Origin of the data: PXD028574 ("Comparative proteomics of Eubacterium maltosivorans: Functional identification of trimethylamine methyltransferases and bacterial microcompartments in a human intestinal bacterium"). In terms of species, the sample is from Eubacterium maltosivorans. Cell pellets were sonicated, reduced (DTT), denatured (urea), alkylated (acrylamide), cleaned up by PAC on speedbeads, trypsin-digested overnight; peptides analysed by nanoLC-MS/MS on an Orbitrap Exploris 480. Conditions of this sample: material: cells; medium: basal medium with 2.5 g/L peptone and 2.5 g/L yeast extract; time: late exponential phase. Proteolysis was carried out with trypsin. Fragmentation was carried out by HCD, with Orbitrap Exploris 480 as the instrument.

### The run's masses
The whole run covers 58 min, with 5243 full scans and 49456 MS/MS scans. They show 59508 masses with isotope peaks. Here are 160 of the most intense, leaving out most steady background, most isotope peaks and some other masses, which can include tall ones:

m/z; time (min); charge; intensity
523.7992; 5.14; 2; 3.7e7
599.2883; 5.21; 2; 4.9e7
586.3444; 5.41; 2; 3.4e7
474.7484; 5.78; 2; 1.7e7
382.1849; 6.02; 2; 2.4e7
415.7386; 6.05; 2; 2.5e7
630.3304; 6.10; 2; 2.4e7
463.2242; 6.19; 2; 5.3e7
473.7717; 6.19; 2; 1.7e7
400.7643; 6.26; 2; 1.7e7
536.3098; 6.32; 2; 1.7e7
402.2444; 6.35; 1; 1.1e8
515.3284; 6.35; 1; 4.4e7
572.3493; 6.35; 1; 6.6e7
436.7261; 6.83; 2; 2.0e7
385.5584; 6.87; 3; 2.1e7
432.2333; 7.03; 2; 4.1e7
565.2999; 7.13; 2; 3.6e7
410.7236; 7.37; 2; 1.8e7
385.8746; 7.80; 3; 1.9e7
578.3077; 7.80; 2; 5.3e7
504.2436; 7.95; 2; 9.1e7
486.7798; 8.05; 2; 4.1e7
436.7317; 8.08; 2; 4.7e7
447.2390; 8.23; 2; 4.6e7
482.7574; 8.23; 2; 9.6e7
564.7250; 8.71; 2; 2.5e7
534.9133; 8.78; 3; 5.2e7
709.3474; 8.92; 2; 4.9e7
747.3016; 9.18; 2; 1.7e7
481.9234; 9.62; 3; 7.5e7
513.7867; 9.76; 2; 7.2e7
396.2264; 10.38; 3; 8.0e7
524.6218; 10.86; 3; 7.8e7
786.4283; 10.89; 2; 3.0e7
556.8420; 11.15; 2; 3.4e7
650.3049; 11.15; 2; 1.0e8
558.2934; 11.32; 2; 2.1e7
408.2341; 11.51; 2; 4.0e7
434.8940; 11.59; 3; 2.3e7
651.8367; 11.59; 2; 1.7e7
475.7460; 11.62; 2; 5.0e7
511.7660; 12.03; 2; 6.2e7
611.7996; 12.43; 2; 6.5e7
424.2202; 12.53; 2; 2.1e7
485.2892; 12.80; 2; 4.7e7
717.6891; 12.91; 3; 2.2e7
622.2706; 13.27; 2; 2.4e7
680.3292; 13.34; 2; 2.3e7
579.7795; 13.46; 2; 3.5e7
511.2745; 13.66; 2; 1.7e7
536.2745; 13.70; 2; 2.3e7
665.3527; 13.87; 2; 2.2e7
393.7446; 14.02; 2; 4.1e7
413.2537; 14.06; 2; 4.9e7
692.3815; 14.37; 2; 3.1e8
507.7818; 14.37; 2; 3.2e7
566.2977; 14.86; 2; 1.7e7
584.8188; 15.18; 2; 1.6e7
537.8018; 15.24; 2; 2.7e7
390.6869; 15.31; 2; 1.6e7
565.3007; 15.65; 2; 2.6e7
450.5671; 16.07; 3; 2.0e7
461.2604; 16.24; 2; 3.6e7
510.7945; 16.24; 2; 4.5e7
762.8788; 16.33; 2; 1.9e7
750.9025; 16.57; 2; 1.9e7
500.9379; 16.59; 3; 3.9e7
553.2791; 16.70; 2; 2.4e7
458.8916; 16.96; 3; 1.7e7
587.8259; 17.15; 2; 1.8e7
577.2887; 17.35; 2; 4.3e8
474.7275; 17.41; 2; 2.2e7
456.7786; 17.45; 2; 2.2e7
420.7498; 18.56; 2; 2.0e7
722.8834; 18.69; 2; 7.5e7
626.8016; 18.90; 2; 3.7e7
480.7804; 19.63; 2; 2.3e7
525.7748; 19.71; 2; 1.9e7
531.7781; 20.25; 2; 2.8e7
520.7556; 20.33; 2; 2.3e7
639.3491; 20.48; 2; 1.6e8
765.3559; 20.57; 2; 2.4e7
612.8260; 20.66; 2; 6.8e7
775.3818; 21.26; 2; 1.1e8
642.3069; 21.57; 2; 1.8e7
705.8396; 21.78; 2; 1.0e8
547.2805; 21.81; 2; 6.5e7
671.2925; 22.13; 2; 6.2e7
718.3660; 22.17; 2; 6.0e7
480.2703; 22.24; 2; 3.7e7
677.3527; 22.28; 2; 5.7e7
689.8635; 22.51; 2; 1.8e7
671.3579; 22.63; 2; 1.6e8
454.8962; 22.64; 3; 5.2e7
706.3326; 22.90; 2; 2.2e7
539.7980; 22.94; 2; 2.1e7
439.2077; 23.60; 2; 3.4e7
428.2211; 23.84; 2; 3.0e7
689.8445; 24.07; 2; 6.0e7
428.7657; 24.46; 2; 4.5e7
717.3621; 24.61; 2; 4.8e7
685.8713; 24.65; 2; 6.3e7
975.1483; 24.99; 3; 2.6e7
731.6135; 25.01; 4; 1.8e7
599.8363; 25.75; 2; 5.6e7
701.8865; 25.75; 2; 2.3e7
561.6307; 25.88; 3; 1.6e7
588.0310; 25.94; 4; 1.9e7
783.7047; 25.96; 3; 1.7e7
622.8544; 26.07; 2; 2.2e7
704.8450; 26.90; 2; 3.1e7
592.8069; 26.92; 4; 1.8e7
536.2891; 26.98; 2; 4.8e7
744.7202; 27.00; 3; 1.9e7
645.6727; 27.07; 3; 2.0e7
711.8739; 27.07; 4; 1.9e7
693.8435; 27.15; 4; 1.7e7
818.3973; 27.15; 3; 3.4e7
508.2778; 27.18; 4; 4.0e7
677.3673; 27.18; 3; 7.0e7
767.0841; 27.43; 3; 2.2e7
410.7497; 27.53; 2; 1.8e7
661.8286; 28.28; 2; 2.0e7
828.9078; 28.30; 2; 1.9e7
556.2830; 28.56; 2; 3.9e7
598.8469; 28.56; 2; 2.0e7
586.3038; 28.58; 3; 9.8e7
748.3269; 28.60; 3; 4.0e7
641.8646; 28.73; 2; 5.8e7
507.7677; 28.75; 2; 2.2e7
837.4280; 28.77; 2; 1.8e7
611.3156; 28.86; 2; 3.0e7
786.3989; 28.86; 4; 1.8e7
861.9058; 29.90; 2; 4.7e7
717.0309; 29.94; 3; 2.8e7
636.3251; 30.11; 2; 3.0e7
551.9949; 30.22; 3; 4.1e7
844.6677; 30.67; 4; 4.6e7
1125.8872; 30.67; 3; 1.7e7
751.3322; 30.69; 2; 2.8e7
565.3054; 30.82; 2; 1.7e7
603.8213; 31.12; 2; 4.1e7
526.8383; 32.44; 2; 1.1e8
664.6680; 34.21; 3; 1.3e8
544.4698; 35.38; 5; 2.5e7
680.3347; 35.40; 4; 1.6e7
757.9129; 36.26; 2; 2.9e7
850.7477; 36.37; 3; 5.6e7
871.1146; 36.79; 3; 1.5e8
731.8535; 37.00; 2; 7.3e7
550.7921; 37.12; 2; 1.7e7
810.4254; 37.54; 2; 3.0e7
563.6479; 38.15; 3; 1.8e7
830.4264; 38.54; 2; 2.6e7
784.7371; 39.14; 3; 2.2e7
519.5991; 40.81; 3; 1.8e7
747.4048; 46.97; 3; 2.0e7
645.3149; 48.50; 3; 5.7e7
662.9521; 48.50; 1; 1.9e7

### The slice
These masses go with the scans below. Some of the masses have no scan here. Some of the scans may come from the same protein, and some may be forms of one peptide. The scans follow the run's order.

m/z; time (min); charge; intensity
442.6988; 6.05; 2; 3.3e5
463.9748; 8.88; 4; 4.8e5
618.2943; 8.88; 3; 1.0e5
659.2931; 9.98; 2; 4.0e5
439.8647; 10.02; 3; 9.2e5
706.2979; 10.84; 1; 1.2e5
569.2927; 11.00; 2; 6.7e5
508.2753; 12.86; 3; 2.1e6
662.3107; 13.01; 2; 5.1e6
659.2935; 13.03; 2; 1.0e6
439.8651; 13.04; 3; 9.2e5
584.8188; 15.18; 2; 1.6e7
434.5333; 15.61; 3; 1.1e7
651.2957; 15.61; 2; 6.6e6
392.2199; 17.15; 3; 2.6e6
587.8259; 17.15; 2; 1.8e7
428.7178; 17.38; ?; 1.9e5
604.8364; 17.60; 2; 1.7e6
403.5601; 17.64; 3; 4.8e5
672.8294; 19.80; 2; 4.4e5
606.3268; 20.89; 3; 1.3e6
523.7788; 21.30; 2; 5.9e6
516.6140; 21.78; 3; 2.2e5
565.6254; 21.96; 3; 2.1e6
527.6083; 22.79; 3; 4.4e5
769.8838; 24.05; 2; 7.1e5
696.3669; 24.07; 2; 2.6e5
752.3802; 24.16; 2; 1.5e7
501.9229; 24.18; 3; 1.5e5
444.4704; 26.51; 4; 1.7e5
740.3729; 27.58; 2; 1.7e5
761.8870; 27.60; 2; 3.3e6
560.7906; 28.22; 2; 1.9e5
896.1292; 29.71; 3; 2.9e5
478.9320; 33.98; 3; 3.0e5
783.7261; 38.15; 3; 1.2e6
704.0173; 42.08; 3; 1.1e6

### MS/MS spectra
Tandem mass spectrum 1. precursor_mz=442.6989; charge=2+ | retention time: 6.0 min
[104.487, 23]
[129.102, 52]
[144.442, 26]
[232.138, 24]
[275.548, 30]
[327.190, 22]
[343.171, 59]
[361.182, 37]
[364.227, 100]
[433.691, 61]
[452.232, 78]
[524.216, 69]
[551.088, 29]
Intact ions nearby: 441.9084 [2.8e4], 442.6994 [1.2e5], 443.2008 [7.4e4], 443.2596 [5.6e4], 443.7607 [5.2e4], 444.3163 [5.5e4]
Candidates, best first: no confident match

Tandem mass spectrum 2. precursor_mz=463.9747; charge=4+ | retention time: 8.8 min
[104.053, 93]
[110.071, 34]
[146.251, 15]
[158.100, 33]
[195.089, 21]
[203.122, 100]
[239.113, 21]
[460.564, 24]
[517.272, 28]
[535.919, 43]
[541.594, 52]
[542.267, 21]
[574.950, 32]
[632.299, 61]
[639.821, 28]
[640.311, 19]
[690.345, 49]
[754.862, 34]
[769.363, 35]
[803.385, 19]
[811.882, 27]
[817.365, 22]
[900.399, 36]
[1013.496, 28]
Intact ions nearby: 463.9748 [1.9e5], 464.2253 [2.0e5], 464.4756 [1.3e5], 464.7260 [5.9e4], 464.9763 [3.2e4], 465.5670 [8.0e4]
Candidates, best first:
#1 MVNETHKIMHDDNIR	99%
Assigned peaks: 104.053 imm. M, 110.071 imm. H, 203.122 a2, 239.113 internal-TH, 460.564 y11^3+, 517.272 y4, 541.594 y13^3+, 632.299 y5, 639.821 y10^2+, 690.345 y11^2+, 754.862 y12^2+, 769.363 y6, 803.385 y13-NH3^2+, 811.882 y13^2+, 900.399 y7, 1013.496 y8

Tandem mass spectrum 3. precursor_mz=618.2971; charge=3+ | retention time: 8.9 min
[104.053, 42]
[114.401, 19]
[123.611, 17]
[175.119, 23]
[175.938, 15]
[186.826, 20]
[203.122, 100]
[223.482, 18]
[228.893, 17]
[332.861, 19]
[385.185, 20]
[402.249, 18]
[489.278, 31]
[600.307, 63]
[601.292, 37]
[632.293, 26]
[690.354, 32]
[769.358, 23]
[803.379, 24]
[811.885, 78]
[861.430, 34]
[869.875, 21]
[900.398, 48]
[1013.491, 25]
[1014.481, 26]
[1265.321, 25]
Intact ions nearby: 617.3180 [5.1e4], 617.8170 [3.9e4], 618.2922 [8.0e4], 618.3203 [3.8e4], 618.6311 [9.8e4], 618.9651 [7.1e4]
Same neutral mass as scan 2, at another charge and at about the same time. Shared peaks include that scan's y5, y6, y7, y8, y11^2+ and y13^2+.
Candidates, best first:
#1 MVNETHKIMHDDNIR	99%
Assigned peaks: 104.053 imm. M, 175.119 y1, 203.122 a2, 385.185 y6^2+, 402.249 y3, 632.293 y5, 690.354 y11^2+, 769.358 y6, 803.379 y13-NH3^2+, 811.885 y13^2+, 861.430 y14^2+, 900.398 y7, 1013.491 y8

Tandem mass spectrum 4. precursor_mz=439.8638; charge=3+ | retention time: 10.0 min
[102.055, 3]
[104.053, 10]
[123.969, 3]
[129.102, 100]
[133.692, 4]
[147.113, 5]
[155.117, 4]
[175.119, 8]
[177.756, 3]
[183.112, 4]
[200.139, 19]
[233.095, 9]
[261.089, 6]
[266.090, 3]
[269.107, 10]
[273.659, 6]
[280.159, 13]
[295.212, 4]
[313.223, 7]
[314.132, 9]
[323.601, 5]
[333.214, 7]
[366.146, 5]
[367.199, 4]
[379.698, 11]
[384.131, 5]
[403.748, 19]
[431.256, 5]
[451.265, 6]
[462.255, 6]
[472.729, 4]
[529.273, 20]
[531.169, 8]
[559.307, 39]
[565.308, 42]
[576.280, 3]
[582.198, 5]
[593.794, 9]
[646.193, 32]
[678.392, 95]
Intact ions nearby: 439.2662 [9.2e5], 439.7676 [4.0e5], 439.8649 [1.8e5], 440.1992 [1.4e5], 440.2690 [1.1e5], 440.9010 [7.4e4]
Candidates, best first:
#1 MHDM(+15.99)DIPESVK	99%
Assigned peaks: 102.055 imm. E, 104.053 imm. M, 129.102 y1-H2O, 147.113 y1, 266.090 b4^2+, 269.107 b2, 280.159 y5^2+, 314.132 internal-PES, 323.601 b5^2+, 333.214 y3, 384.131 b3, 462.255 y4, 531.169 b4, 559.307 y5, 582.198 b5-CH4SO, 646.193 b5
Probable second peptide in the scan: AKLNYLR [z=2] - 175.119 y1, 200.139 b2, 313.223 b3, 451.265 y3, 565.308 y4, 678.392 y5

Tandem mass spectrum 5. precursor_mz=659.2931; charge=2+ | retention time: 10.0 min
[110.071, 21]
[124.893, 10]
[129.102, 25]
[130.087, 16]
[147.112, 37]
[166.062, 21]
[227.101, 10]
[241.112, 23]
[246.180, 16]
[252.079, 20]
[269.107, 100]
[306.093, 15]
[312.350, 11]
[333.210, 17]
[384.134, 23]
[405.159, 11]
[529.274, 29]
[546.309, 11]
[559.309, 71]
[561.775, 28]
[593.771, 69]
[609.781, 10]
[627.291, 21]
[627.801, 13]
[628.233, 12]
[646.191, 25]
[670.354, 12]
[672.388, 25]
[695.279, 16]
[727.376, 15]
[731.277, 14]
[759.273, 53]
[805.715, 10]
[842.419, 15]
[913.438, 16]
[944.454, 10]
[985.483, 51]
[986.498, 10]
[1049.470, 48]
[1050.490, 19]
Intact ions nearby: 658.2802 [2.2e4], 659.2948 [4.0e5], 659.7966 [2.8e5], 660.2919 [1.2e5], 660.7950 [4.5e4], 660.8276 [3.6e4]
Same neutral mass as scan 4, in a different charge state and at about the same time. The peaks in common include that scan's b2, b3, b5, y1, y3 and y5.
Candidates, best first:
#1 MHDM(+15.99)DIPESVK	99%
Assigned peaks: 110.071 imm. H, 129.102 y1-H2O, 130.087 y1-NH3, 147.112 y1, 227.101 internal-PE, 241.112 a2, 246.180 y2, 269.107 b2, 333.210 y3, 384.134 b3, 559.309 y5, 561.775 y10-CH4SO^2+, 593.771 y10^2+, 627.291 precursor-CH4SO^2+, 646.191 b5, 672.388 y6, 695.279 b6-CH4SO, 731.277 a6, 759.273 b6, 985.483 y9-CH4SO, 1049.470 y9

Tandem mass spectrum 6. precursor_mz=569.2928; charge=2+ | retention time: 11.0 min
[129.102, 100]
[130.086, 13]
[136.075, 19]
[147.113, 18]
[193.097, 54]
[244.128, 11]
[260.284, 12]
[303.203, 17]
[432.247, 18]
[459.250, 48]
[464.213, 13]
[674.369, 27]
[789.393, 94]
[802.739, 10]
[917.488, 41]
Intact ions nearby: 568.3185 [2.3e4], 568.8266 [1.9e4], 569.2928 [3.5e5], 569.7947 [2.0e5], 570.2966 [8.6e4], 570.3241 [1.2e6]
Candidates, best first:
#1 GYKDLEEGVK	99%
Assigned peaks: 129.102 y1-H2O, 130.086 y1-NH3, 136.075 imm. Y, 147.113 y1, 193.097 a2, 244.128 internal-KD, 303.203 y3, 432.247 y4, 459.250 y8^2+, 464.213 b4, 674.369 y6, 789.393 y7, 917.488 y8

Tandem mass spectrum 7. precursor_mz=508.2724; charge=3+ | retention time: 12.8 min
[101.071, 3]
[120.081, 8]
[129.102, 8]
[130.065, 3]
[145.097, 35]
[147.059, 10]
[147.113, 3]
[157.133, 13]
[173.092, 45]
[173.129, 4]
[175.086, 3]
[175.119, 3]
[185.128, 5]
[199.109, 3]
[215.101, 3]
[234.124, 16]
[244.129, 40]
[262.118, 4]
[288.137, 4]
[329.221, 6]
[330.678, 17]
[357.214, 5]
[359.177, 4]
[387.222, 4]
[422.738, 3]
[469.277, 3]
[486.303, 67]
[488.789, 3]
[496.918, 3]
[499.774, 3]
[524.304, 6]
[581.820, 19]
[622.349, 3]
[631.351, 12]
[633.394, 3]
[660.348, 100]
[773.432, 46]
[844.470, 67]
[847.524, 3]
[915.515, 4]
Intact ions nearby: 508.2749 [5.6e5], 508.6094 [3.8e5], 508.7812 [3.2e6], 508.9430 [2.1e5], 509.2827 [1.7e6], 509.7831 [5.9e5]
Candidates, best first:
#1 NFVDAETLKETKK	90%
Assigned peaks: 120.081 imm. F, 129.102 y1-H2O, 147.113 y1, 234.124 a2, 262.118 b2, 488.789 y8^2+, 524.304 y9^2+, 581.820 y10^2+, 622.349 y11-H2O^2+, 631.351 y11^2+, 633.394 y5, 847.524 y7

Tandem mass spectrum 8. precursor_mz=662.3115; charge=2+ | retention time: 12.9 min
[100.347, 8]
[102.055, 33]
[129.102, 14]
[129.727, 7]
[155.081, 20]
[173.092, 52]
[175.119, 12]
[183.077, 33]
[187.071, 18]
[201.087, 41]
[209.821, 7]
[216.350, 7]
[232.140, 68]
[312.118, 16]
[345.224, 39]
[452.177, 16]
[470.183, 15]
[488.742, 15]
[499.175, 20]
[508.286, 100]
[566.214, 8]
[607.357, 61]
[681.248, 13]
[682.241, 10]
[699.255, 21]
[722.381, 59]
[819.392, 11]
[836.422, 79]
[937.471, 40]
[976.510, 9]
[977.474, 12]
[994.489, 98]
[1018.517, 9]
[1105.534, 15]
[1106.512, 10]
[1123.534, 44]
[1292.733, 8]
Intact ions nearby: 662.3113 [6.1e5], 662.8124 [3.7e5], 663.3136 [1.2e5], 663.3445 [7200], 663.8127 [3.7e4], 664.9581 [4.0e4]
Candidates, best first:
#1 EAEGTNDVYIGR	99%
Assigned peaks: 102.055 a1, 173.092 a2, 175.119 y1, 183.077 b2-H2O, 187.071 internal-EG, 201.087 b2, 232.140 y2, 312.118 b3-H2O, 345.224 y3, 470.183 b5-H2O, 488.742 y9-H2O^2+, 508.286 y4, 607.357 y5, 699.255 b7-H2O, 722.381 y6, 819.392 y7-NH3, 836.422 y7, 937.471 y8, 977.474 y9-NH3, 994.489 y9, 1105.534 y10-H2O, 1106.512 y10-NH3, 1123.534 y10

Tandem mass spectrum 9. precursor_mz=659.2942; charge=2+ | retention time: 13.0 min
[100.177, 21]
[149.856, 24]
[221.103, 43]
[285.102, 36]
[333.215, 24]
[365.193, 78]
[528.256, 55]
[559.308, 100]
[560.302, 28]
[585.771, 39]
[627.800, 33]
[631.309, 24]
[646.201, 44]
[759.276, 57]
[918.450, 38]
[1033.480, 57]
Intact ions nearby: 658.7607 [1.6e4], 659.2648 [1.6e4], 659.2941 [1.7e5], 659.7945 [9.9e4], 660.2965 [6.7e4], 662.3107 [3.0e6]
The same precursor as scan 5, but 3 min later. A modification may sit on another residue here, which would move the fragments between the two sites. Recurring here: that scan's b5, b6, y3 and y5.
Candidates, best first:
#1 M(+15.99)HDMDIPESVK	99%
Assigned peaks: 221.103 b2-CH4SO, 285.102 b2, 333.215 y3, 559.308 y5, 585.771 y10^2+, 646.201 b5, 759.276 b6, 918.450 y8, 1033.480 y9

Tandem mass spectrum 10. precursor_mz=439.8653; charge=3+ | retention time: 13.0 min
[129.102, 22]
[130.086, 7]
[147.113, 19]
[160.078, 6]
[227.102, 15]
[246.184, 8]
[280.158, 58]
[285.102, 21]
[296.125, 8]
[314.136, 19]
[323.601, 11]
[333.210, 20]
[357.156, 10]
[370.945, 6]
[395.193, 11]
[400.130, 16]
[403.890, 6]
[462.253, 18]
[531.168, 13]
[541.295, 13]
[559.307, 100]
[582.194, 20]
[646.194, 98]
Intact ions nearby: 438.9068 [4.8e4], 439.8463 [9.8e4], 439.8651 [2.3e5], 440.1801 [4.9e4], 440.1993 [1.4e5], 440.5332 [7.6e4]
Same neutral mass as scan 9, in a different charge state and at about the same time. The peaks in common include that scan's b2, b5, y3 and y5.
Candidates, best first:
#1 M(+15.99)HDMDIPESVK	98%
Assigned peaks: 129.102 y1-H2O, 130.086 y1-NH3, 147.113 y1, 227.102 internal-PE, 246.184 y2, 280.158 y5^2+, 285.102 b2, 296.125 internal-PES-H2O, 314.136 internal-PES, 323.601 b5^2+, 333.210 y3, 400.130 b3, 462.253 y4, 531.168 b4, 541.295 y5-H2O, 559.307 y5, 582.194 b5-CH4SO, 646.194 b5

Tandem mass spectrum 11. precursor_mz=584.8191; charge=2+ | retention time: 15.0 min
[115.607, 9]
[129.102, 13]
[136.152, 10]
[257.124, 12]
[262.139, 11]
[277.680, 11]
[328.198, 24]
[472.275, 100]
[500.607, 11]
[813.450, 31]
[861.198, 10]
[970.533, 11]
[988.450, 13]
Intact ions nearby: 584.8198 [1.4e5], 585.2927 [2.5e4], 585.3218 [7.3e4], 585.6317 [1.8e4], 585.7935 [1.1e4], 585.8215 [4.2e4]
Candidates, best first:
#1 AGAGVNNIPLDK	90%
Assigned peaks: 129.102 y1-H2O, 257.124 b4, 262.139 y2, 472.275 y4, 813.450 y7

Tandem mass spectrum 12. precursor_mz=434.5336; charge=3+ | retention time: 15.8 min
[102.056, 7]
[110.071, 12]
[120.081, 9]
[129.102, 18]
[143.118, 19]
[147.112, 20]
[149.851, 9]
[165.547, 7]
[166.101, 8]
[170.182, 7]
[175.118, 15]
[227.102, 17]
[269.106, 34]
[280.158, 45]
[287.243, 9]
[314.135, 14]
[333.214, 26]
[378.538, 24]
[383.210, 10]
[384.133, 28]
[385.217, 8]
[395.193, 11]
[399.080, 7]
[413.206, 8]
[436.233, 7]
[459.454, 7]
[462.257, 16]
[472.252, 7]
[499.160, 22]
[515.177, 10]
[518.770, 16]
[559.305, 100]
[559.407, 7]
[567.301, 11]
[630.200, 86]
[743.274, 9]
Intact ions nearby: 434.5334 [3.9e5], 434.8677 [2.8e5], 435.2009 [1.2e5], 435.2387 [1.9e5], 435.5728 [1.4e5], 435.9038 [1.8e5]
Compared with scan 4, this peptide measures about 15.99 Da lighter. The peaks in common include that scan's b2, b3, y1, y3, y4, y5 and y5^2+. Moved by the same mass: that scan's b4 to 515.177, b5 to 630.200.
Candidates, best first:
#1 MHDMDIPESVK	99%
Assigned peaks: 102.056 imm. E, 110.071 imm. H, 129.102 y1-H2O, 147.112 y1, 227.102 internal-PE, 269.106 b2, 280.158 y5^2+, 314.135 internal-PES, 333.214 y3, 384.133 b3, 413.206 internal-PESV, 462.257 y4, 499.160 internal-HDMD, 515.177 b4, 559.305 y5, 630.200 b5, 743.274 b6

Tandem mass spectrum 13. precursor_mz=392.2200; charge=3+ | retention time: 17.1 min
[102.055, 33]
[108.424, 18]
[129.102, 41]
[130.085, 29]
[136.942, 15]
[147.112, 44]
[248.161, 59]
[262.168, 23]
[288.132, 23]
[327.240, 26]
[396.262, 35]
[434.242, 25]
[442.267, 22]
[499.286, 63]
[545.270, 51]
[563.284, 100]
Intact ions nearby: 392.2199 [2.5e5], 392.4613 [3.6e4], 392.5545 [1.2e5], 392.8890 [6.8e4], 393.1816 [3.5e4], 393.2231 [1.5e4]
Candidates, best first:
#1 KVVDGIEWTK	99%
Assigned peaks: 102.055 imm. E, 129.102 y1-H2O, 130.085 y1-NH3, 147.112 y1, 248.161 y2, 327.240 b3, 434.242 y3, 442.267 b4, 499.286 b5, 545.270 y4-H2O, 563.284 y4

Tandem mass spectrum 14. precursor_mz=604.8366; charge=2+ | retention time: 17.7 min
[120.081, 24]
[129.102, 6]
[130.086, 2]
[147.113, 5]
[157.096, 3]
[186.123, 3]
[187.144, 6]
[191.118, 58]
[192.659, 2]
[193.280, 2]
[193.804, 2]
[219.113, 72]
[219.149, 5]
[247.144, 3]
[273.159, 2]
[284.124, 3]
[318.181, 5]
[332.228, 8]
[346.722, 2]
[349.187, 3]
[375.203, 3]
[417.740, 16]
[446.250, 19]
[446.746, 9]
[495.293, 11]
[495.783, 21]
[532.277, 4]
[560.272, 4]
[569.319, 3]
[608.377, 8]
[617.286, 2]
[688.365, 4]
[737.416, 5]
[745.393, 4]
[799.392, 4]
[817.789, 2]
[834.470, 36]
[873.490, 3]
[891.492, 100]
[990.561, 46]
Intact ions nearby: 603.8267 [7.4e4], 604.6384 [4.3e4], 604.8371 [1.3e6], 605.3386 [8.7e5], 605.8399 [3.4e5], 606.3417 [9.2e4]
Candidates, best first:
#1 AFVGPELYGKK	99%
Assigned peaks: 120.081 imm. F, 129.102 y1-H2O, 130.086 y1-NH3, 147.113 y1, 157.096 internal-VG, 186.123 internal-GK, 191.118 a2, 219.113 b2, 219.149 internal-FV-CO, 247.144 internal-FV, 284.124 internal-GPE, 318.181 b3, 332.228 y3, 349.187 internal-YGK, 375.203 b4, 417.740 y7^2+, 446.250 y8^2+, 495.293 y4, 495.783 y9^2+, 560.272 internal-PELYG, 569.319 y10^2+, 608.377 y5, 688.365 internal-PELYGK, 737.416 y6, 834.470 y7, 873.490 y8-H2O, 891.492 y8, 990.561 y9

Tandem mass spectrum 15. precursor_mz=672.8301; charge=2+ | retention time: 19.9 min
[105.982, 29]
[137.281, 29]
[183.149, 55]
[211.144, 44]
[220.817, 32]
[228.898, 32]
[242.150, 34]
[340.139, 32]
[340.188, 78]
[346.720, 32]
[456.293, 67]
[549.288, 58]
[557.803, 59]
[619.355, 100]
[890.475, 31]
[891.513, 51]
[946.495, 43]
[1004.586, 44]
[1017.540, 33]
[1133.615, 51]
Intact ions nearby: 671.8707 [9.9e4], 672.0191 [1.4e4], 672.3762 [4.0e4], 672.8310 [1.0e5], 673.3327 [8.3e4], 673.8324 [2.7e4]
Candidates, best first:
#1 DDPANNVYPLAR	90%
Assigned peaks: 456.293 y4, 549.288 y10-NH3^2+, 557.803 y10^2+, 619.355 y5, 946.495 y8, 1017.540 y9

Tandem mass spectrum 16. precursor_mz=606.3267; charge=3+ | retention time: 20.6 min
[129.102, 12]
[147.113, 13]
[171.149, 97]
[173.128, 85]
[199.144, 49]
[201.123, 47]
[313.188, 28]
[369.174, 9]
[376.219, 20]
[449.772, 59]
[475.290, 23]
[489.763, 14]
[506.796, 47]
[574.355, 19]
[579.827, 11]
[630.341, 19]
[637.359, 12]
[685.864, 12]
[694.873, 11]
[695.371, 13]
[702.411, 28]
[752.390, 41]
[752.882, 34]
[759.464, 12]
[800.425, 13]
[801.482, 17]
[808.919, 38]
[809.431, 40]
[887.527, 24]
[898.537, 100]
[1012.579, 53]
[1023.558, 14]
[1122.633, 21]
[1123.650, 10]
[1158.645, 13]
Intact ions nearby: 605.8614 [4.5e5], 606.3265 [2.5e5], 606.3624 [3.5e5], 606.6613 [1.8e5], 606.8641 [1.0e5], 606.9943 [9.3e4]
Candidates, best first:
#1 SLLDETGDVGAAVEKGKK	90%
Assigned peaks: 129.102 y1-H2O, 147.113 y1, 173.128 a2, 201.123 b2, 579.827 y12^2+, 630.341 y13^2+, 685.864 y14-H2O^2+, 694.873 y14^2+, 695.371 y14^2+ 13C, 752.390 y15^2+, 759.464 y7, 800.425 y16-NH3^2+, 808.919 y16^2+, 887.527 y9, 1158.645 y12
Probable second peptide in the scan: VVNPVQVVTQK [z=2] - 199.144 b2, 313.188 b3, 376.219 y3, 475.290 y4, 574.355 y5, 702.411 y6, 801.482 y7, 898.537 y8, 1012.579 y9

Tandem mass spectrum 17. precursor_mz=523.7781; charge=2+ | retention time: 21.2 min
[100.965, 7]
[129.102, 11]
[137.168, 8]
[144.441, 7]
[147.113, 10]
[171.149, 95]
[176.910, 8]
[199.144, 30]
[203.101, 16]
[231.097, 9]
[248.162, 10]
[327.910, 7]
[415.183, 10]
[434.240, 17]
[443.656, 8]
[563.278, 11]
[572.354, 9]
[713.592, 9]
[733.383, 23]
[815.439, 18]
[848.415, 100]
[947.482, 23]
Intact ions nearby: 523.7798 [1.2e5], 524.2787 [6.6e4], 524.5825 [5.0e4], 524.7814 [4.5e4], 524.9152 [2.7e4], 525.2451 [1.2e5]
Against scan 13, the neutral mass is about 128.10 Da lighter. Shared peaks include that scan's y1, y2, y3 and y4. Moved by the same mass: that scan's b3 to 199.144 (b2 here).
Candidates, best first:
#1 VVDGIEWTK	99%
Assigned peaks: 129.102 y1-H2O, 147.113 y1, 171.149 a2, 199.144 b2, 248.162 y2, 415.183 internal-DGIE, 434.240 y3, 563.278 y4, 733.383 y6, 848.415 y7, 947.482 y8

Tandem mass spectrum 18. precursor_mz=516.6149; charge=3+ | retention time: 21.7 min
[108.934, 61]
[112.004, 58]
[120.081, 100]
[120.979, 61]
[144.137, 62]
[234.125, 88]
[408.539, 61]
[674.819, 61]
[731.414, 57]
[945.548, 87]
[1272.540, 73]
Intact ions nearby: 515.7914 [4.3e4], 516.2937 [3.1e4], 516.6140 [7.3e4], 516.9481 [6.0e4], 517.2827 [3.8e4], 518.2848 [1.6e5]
Candidates, best first:
#1 NFNVQTLNNISKR	60%
Assigned peaks: 120.081 imm. F, 234.125 a2, 731.414 y6, 945.548 y8

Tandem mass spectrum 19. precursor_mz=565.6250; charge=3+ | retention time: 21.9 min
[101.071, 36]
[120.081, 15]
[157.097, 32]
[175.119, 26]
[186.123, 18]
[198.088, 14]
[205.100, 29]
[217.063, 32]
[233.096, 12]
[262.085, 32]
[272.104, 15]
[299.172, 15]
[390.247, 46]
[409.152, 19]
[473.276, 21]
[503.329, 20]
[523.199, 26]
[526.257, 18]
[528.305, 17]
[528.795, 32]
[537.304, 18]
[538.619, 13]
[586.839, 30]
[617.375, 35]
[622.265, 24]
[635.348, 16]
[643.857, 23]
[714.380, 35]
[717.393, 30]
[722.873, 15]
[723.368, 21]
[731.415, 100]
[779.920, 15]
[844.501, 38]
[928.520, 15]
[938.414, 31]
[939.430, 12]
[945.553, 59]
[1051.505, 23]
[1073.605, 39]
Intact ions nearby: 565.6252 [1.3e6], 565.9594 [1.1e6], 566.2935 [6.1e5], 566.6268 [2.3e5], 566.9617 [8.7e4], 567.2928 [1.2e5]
Candidates, best first:
#1 M(+15.99)NFNVQTLNNISKR	99%
Assigned peaks: 101.071 imm. Q, 120.081 imm. F, 175.119 y1, 198.088 b2-CH4SO, 262.085 b2, 390.247 y3, 409.152 b3, 473.276 y8^2+, 503.329 y4, 523.199 b4, 528.305 y9-H2O^2+, 528.795 y9-NH3^2+, 537.304 y9^2+, 586.839 y10^2+, 617.375 y5, 622.265 b5, 635.348 y11-NH3^2+, 643.857 y11^2+, 714.380 y6-NH3, 717.393 y12^2+, 731.415 y6, 844.501 y7, 928.520 y8-NH3, 945.553 y8, 1073.605 y9

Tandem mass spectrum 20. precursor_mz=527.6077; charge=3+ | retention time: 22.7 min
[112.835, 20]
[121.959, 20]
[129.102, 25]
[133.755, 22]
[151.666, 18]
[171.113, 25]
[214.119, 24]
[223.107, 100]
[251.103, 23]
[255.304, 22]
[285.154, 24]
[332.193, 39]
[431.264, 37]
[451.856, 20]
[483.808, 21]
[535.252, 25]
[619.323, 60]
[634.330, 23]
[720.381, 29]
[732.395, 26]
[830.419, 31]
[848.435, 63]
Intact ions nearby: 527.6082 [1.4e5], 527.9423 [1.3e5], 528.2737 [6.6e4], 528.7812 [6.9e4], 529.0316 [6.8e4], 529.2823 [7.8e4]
Candidates, best first:
#1 SYNVAVVGATGMVGQK	99%
Assigned peaks: 129.102 y1-H2O, 171.113 internal-VA, 214.119 internal-NV, 223.107 a2, 251.103 b2, 332.193 y3, 431.264 y4, 535.252 b5, 619.323 y6, 634.330 b6, 720.381 y7, 830.419 y9-H2O, 848.435 y9

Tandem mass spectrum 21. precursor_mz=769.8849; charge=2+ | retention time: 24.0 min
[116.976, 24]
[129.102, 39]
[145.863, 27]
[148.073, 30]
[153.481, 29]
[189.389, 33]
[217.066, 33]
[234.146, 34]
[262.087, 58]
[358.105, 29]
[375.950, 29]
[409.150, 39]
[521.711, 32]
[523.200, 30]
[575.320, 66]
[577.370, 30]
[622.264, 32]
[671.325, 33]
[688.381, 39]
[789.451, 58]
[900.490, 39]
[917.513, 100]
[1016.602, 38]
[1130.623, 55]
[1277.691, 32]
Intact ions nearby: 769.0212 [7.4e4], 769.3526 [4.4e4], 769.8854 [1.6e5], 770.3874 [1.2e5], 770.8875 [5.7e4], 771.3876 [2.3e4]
Compared with scan 19, the neutral mass is about 156.10 Da lighter. Shared peaks include scan 19's b2, b4 and b5. Moved by the same mass: scan 19's y3 to 234.146 (y2 here), y6 to 575.320 (y5 here), y8 to 789.451 (y7 here), y9 to 917.513 (y8 here).
Candidates, best first:
#1 M(+15.99)NFNVQTLNNISK	99%
Assigned peaks: 129.102 y1-H2O, 234.146 y2, 262.087 b2, 523.200 b4, 575.320 y5, 622.264 b5, 789.451 y7, 900.490 y8-NH3, 917.513 y8, 1130.623 y10, 1277.691 y11

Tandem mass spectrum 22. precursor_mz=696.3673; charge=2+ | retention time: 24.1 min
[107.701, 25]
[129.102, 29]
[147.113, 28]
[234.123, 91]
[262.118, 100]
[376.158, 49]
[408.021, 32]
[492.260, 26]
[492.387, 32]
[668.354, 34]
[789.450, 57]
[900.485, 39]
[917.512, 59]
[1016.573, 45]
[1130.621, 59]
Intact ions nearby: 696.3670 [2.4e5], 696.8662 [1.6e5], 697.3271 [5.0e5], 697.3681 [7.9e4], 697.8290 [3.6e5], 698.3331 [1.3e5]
Relative to scan 21, this peptide measures about 147.04 Da lighter. The peaks in common include scan 21's y7, y8 and y10. Shifted by that mass: that scan's b4 to 376.158 (b3 here).
Candidates, best first:
#1 NFNVQTLNNISK	90%
Assigned peaks: 129.102 y1-H2O, 147.113 y1, 234.123 a2, 262.118 b2, 376.158 b3, 789.450 y7, 900.485 y8-NH3, 917.512 y8, 1016.573 y9, 1130.621 y10

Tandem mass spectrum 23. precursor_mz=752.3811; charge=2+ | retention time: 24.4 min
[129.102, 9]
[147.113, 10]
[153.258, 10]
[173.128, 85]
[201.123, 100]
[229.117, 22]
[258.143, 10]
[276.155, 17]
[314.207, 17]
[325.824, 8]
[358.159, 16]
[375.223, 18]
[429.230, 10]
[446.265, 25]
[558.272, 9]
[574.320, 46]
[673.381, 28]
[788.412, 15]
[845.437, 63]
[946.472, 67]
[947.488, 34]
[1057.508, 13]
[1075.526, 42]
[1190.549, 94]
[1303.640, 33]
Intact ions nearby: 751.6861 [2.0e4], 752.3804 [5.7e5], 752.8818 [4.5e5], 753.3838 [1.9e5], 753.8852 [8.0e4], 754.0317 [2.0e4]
Compared with scan 16, this peptide measures about 313.21 Da lighter. Recurring here: scan 16's b2 and y1. Moved by the same mass: scan 16's y9 to 574.320 (y6 here), y12 to 845.437 (y9 here).
Candidates, best first:
#1 SLLDETGDVGAAVEK	99%
Assigned peaks: 129.102 y1-H2O, 147.113 y1, 173.128 a2, 201.123 b2, 229.117 internal-LD, 258.143 y2-H2O, 276.155 y2, 314.207 b3, 358.159 internal-LDE, 375.223 y3, 429.230 b4, 446.265 y4, 558.272 b5, 574.320 y6, 673.381 y7, 788.412 y8, 845.437 y9, 946.472 y10, 1057.508 y11-H2O, 1075.526 y11, 1190.549 y12, 1303.640 y13

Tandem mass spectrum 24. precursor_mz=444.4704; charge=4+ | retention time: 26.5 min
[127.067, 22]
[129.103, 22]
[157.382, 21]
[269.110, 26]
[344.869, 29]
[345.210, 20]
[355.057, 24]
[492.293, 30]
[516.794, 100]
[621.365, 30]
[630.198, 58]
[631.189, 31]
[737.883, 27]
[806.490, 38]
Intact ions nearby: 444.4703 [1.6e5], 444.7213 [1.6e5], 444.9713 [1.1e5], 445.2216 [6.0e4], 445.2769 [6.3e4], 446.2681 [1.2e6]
Against scan 12, the neutral mass is about 473.27 Da heavier. Recurring here: scan 12's b2 and b5. Shifted by that mass, divided by the ion's charge: scan 12's y3 to 806.490 (y7 here), y5^2+ to 516.794 (y9^2+ here).
Candidates, best first:
#1 MHDMDIPESVKFIGR	90%
Assigned peaks: 269.110 b2, 344.869 y9^3+, 492.293 y4, 516.794 y9^2+, 630.198 b5, 806.490 y7

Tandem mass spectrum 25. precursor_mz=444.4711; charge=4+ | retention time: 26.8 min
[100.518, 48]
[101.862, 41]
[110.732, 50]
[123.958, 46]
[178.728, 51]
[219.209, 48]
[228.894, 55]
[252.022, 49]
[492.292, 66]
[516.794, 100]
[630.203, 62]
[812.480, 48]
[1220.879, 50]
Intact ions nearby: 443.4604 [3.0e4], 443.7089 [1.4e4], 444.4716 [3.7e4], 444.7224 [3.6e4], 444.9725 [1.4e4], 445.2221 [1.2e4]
The same precursor as scan 24 and at about the same time. Shared peaks include that scan's b5, y4 and y9^2+.
Candidates, best first:
#1 MHDMDIPESVKFIGR	60%
Assigned peaks: 492.292 y4, 516.794 y9^2+, 630.203 b5

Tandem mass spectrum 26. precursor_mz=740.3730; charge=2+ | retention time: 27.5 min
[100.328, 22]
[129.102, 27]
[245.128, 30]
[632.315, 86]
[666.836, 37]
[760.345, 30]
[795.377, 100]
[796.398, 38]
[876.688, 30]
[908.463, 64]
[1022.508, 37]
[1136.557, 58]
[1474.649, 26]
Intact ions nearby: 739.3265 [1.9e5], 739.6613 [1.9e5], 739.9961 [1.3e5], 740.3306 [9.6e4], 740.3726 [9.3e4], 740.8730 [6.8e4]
Candidates, best first:
#1 FPVNNLYPMASAR	99%
Assigned peaks: 245.128 b2, 632.315 y6, 666.836 y12^2+, 795.377 y7, 908.463 y8, 1022.508 y9, 1136.557 y10

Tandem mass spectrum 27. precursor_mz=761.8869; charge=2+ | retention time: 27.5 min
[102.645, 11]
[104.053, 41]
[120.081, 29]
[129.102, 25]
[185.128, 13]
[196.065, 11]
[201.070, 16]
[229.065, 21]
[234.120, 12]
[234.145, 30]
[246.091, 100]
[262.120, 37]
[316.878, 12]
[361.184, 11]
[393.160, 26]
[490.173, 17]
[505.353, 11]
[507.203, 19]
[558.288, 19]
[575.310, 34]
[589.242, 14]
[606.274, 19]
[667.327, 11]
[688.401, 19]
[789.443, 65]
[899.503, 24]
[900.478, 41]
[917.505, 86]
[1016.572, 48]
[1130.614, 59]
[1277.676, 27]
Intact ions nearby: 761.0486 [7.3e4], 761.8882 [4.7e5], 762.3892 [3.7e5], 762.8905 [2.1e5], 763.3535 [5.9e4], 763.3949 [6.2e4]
Against scan 21, the neutral mass is about 16.00 Da lighter. Shared peaks include scan 21's y2, y5, y7, y8, y10 and y11. Shifted by that mass: that scan's b2 to 246.091, b4 to 507.203, b5 to 606.274.
Candidates, best first:
#1 MNFNVQTLNNISK	99%
Assigned peaks: 104.053 imm. M, 120.081 imm. F, 129.102 y1-H2O, 229.065 b2-NH3, 234.145 y2, 246.091 b2, 262.120 internal-NF, 361.184 internal-FNV, 393.160 b3, 490.173 b4-NH3, 507.203 b4, 558.288 y5-NH3, 575.310 y5, 589.242 b5-NH3, 606.274 b5, 688.401 y6, 789.443 y7, 899.503 y8-H2O, 900.478 y8-NH3, 917.505 y8, 1016.572 y9, 1130.614 y10, 1277.676 y11

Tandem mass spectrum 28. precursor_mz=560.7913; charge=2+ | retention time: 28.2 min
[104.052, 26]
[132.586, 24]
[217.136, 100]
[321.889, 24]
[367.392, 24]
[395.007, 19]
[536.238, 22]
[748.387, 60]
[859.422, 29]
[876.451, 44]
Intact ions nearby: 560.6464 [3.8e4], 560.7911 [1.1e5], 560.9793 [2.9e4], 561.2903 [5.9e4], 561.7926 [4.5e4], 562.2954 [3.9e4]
Candidates, best first:
#1 MLQVLEEMK	90%
Assigned peaks: 104.052 imm. M, 217.136 a2, 536.238 y4, 748.387 y6, 859.422 y7-NH3, 876.451 y7

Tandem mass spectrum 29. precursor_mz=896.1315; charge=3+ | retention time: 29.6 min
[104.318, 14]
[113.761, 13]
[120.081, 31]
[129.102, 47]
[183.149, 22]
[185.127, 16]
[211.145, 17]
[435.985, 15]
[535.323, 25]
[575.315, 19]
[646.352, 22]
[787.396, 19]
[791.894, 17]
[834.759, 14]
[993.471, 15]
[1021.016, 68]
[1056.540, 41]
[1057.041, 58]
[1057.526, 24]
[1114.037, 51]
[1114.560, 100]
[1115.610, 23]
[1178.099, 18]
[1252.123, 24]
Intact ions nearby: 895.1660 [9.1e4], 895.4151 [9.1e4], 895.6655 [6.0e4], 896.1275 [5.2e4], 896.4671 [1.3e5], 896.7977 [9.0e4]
Candidates, best first:
#1 ALFKDAPGC(+71.04)VLRDDPANNVYPLAR	30%
Assigned peaks: 120.081 imm. F, 185.127 b2, 575.315 b5, 646.352 b6, 1021.016 y18^2+, 1056.540 y19^2+, 1057.041 y19^2+ 13C, 1114.037 y20^2+, 1178.099 y21^2+

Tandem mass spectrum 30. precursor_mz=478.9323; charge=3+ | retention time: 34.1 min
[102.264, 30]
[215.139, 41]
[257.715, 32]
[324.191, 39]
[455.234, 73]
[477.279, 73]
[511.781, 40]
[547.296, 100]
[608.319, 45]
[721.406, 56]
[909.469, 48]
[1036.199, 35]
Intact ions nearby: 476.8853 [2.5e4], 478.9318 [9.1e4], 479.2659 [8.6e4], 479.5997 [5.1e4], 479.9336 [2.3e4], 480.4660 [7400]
Candidates, best first:
#1 ELVALGMLMSSRK	99%
Assigned peaks: 215.139 a2, 324.191 b3-H2O, 455.234 y8^2+, 477.279 y4, 511.781 y9^2+, 547.296 y10^2+, 608.319 y5, 721.406 y6, 909.469 y8

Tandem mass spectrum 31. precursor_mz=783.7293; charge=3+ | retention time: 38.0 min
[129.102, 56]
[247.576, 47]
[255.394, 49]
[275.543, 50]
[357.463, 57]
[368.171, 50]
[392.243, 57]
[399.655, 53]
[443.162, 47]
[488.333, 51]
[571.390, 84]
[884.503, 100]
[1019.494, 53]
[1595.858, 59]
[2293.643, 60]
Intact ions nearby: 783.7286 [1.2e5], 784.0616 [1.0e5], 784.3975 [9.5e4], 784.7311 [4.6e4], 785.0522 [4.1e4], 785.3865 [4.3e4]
Candidates, best first:
#1 LLDENYTVADAMETPDAILVR	60%
Assigned peaks: 392.243 y7^2+, 571.390 y5, 884.503 y8, 1019.494 b9

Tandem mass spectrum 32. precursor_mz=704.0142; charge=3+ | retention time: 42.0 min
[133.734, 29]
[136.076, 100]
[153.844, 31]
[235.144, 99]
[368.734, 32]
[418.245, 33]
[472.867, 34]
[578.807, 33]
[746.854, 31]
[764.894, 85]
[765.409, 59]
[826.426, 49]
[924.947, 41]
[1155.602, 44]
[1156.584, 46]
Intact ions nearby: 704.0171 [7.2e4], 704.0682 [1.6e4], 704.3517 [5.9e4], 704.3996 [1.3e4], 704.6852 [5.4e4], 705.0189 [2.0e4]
Candidates, best first:
#1 VYGFDPYLSIEHAWGLSR	90%
Assigned peaks: 136.076 imm. Y, 235.144 a2, 746.854 b13^2+, 764.894 y13^2+, 826.426 y7, 924.947 b16^2+

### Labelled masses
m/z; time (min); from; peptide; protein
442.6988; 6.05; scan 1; unknown; -
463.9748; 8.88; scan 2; MVNETHKIMHDDNIR; asd
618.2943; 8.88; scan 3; MVNETHKIMHDDNIR; asd
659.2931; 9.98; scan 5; MHDM(+15.99)DIPESVK; D-3-phosphoglycerate dehydrogenase (A0A4P9CDB3)
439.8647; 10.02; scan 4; MHDM(+15.99)DIPESVK; D-3-phosphoglycerate dehydrogenase (A0A4P9CDB3)
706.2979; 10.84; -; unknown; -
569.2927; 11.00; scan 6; GYKDLEEGVK; asd
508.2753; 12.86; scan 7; NFVDAETLKETKK; D-3-phosphoglycerate dehydrogenase (A0A4P9CDB3)
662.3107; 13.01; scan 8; EAEGTNDVYIGR; asd
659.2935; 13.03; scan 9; M(+15.99)HDMDIPESVK; D-3-phosphoglycerate dehydrogenase (A0A4P9CDB3)
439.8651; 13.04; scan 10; M(+15.99)HDMDIPESVK; D-3-phosphoglycerate dehydrogenase (A0A4P9CDB3)
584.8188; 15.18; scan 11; AGAGVNNIPLDK; D-3-phosphoglycerate dehydrogenase (A0A4P9CDB3)
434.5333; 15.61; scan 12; MHDMDIPESVK; D-3-phosphoglycerate dehydrogenase (A0A4P9CDB3)
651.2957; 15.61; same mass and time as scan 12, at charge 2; MHDMDIPESVK; D-3-phosphoglycerate dehydrogenase (A0A4P9CDB3)
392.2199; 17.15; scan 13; KVVDGIEWTK; D-3-phosphoglycerate dehydrogenase (A0A4P9CDB3)
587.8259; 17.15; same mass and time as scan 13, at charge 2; KVVDGIEWTK; D-3-phosphoglycerate dehydrogenase (A0A4P9CDB3)
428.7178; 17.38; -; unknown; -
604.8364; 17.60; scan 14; AFVGPELYGKK; D-3-phosphoglycerate dehydrogenase (A0A4P9CDB3)
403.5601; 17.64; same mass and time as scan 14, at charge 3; AFVGPELYGKK; D-3-phosphoglycerate dehydrogenase (A0A4P9CDB3)
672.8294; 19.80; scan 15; DDPANNVYPLAR; asd
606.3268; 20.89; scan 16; SLLDETGDVGAAVEKGKK; D-3-phosphoglycerate dehydrogenase (A0A4P9CDB3)
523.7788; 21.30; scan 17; VVDGIEWTK; D-3-phosphoglycerate dehydrogenase (A0A4P9CDB3)
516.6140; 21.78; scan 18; NFNVQTLNNISKR (uncertain); D-3-phosphoglycerate dehydrogenase (A0A4P9CDB3), if the peptide is right
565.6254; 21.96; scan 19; M(+15.99)NFNVQTLNNISKR; D-3-phosphoglycerate dehydrogenase (A0A4P9CDB3)
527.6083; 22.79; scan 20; SYNVAVVGATGMVGQK; asd
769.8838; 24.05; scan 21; M(+15.99)NFNVQTLNNISK; D-3-phosphoglycerate dehydrogenase (A0A4P9CDB3)
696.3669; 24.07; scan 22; NFNVQTLNNISK; D-3-phosphoglycerate dehydrogenase (A0A4P9CDB3)
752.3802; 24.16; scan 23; SLLDETGDVGAAVEK; D-3-phosphoglycerate dehydrogenase (A0A4P9CDB3)
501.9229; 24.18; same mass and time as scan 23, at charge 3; SLLDETGDVGAAVEK; D-3-phosphoglycerate dehydrogenase (A0A4P9CDB3)
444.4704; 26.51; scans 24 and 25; MHDMDIPESVKFIGR; D-3-phosphoglycerate dehydrogenase (A0A4P9CDB3)
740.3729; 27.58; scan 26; FPVNNLYPMASAR; asd
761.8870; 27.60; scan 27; MNFNVQTLNNISK; D-3-phosphoglycerate dehydrogenase (A0A4P9CDB3)
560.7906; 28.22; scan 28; MLQVLEEMK; asd
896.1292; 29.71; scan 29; ALFKDAPGC(+71.04)VLRDDPANNVYPLAR (only a guess); asd, if the peptide is right
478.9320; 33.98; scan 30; ELVALGMLMSSRK; D-3-phosphoglycerate dehydrogenase (A0A4P9CDB3)
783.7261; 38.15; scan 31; LLDENYTVADAMETPDAILVR (uncertain); D-3-phosphoglycerate dehydrogenase (A0A4P9CDB3), if the peptide is right
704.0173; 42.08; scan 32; VYGFDPYLSIEHAWGLSR; D-3-phosphoglycerate dehydrogenase (A0A4P9CDB3)

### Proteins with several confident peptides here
- Scans 2, 3, 6, 8, 15, 20, 26 and 28: 7 peptides of Aspartate-semialdehyde dehydrogenase (asd, A0A4P9CCV5). These scans cover residues 3-40, 166-175, 209-223 and 268-291 of its 332 residues. Scan 29 may belong here too.
- Scans 4, 5, 7, 9, 10, 11, 12, 13, 14, 16, 17, 19, 21, 22, 23, 24, 27, 30 and 32: 14 peptides of D-3-phosphoglycerate dehydrogenase (CPZ25_016590, A0A4P9CDB3). These scans cover residues 1-14, 42-68, 89-139, 163-180 and 210-222 of its 389 residues. Scans 18, 25 and 31 may belong here too.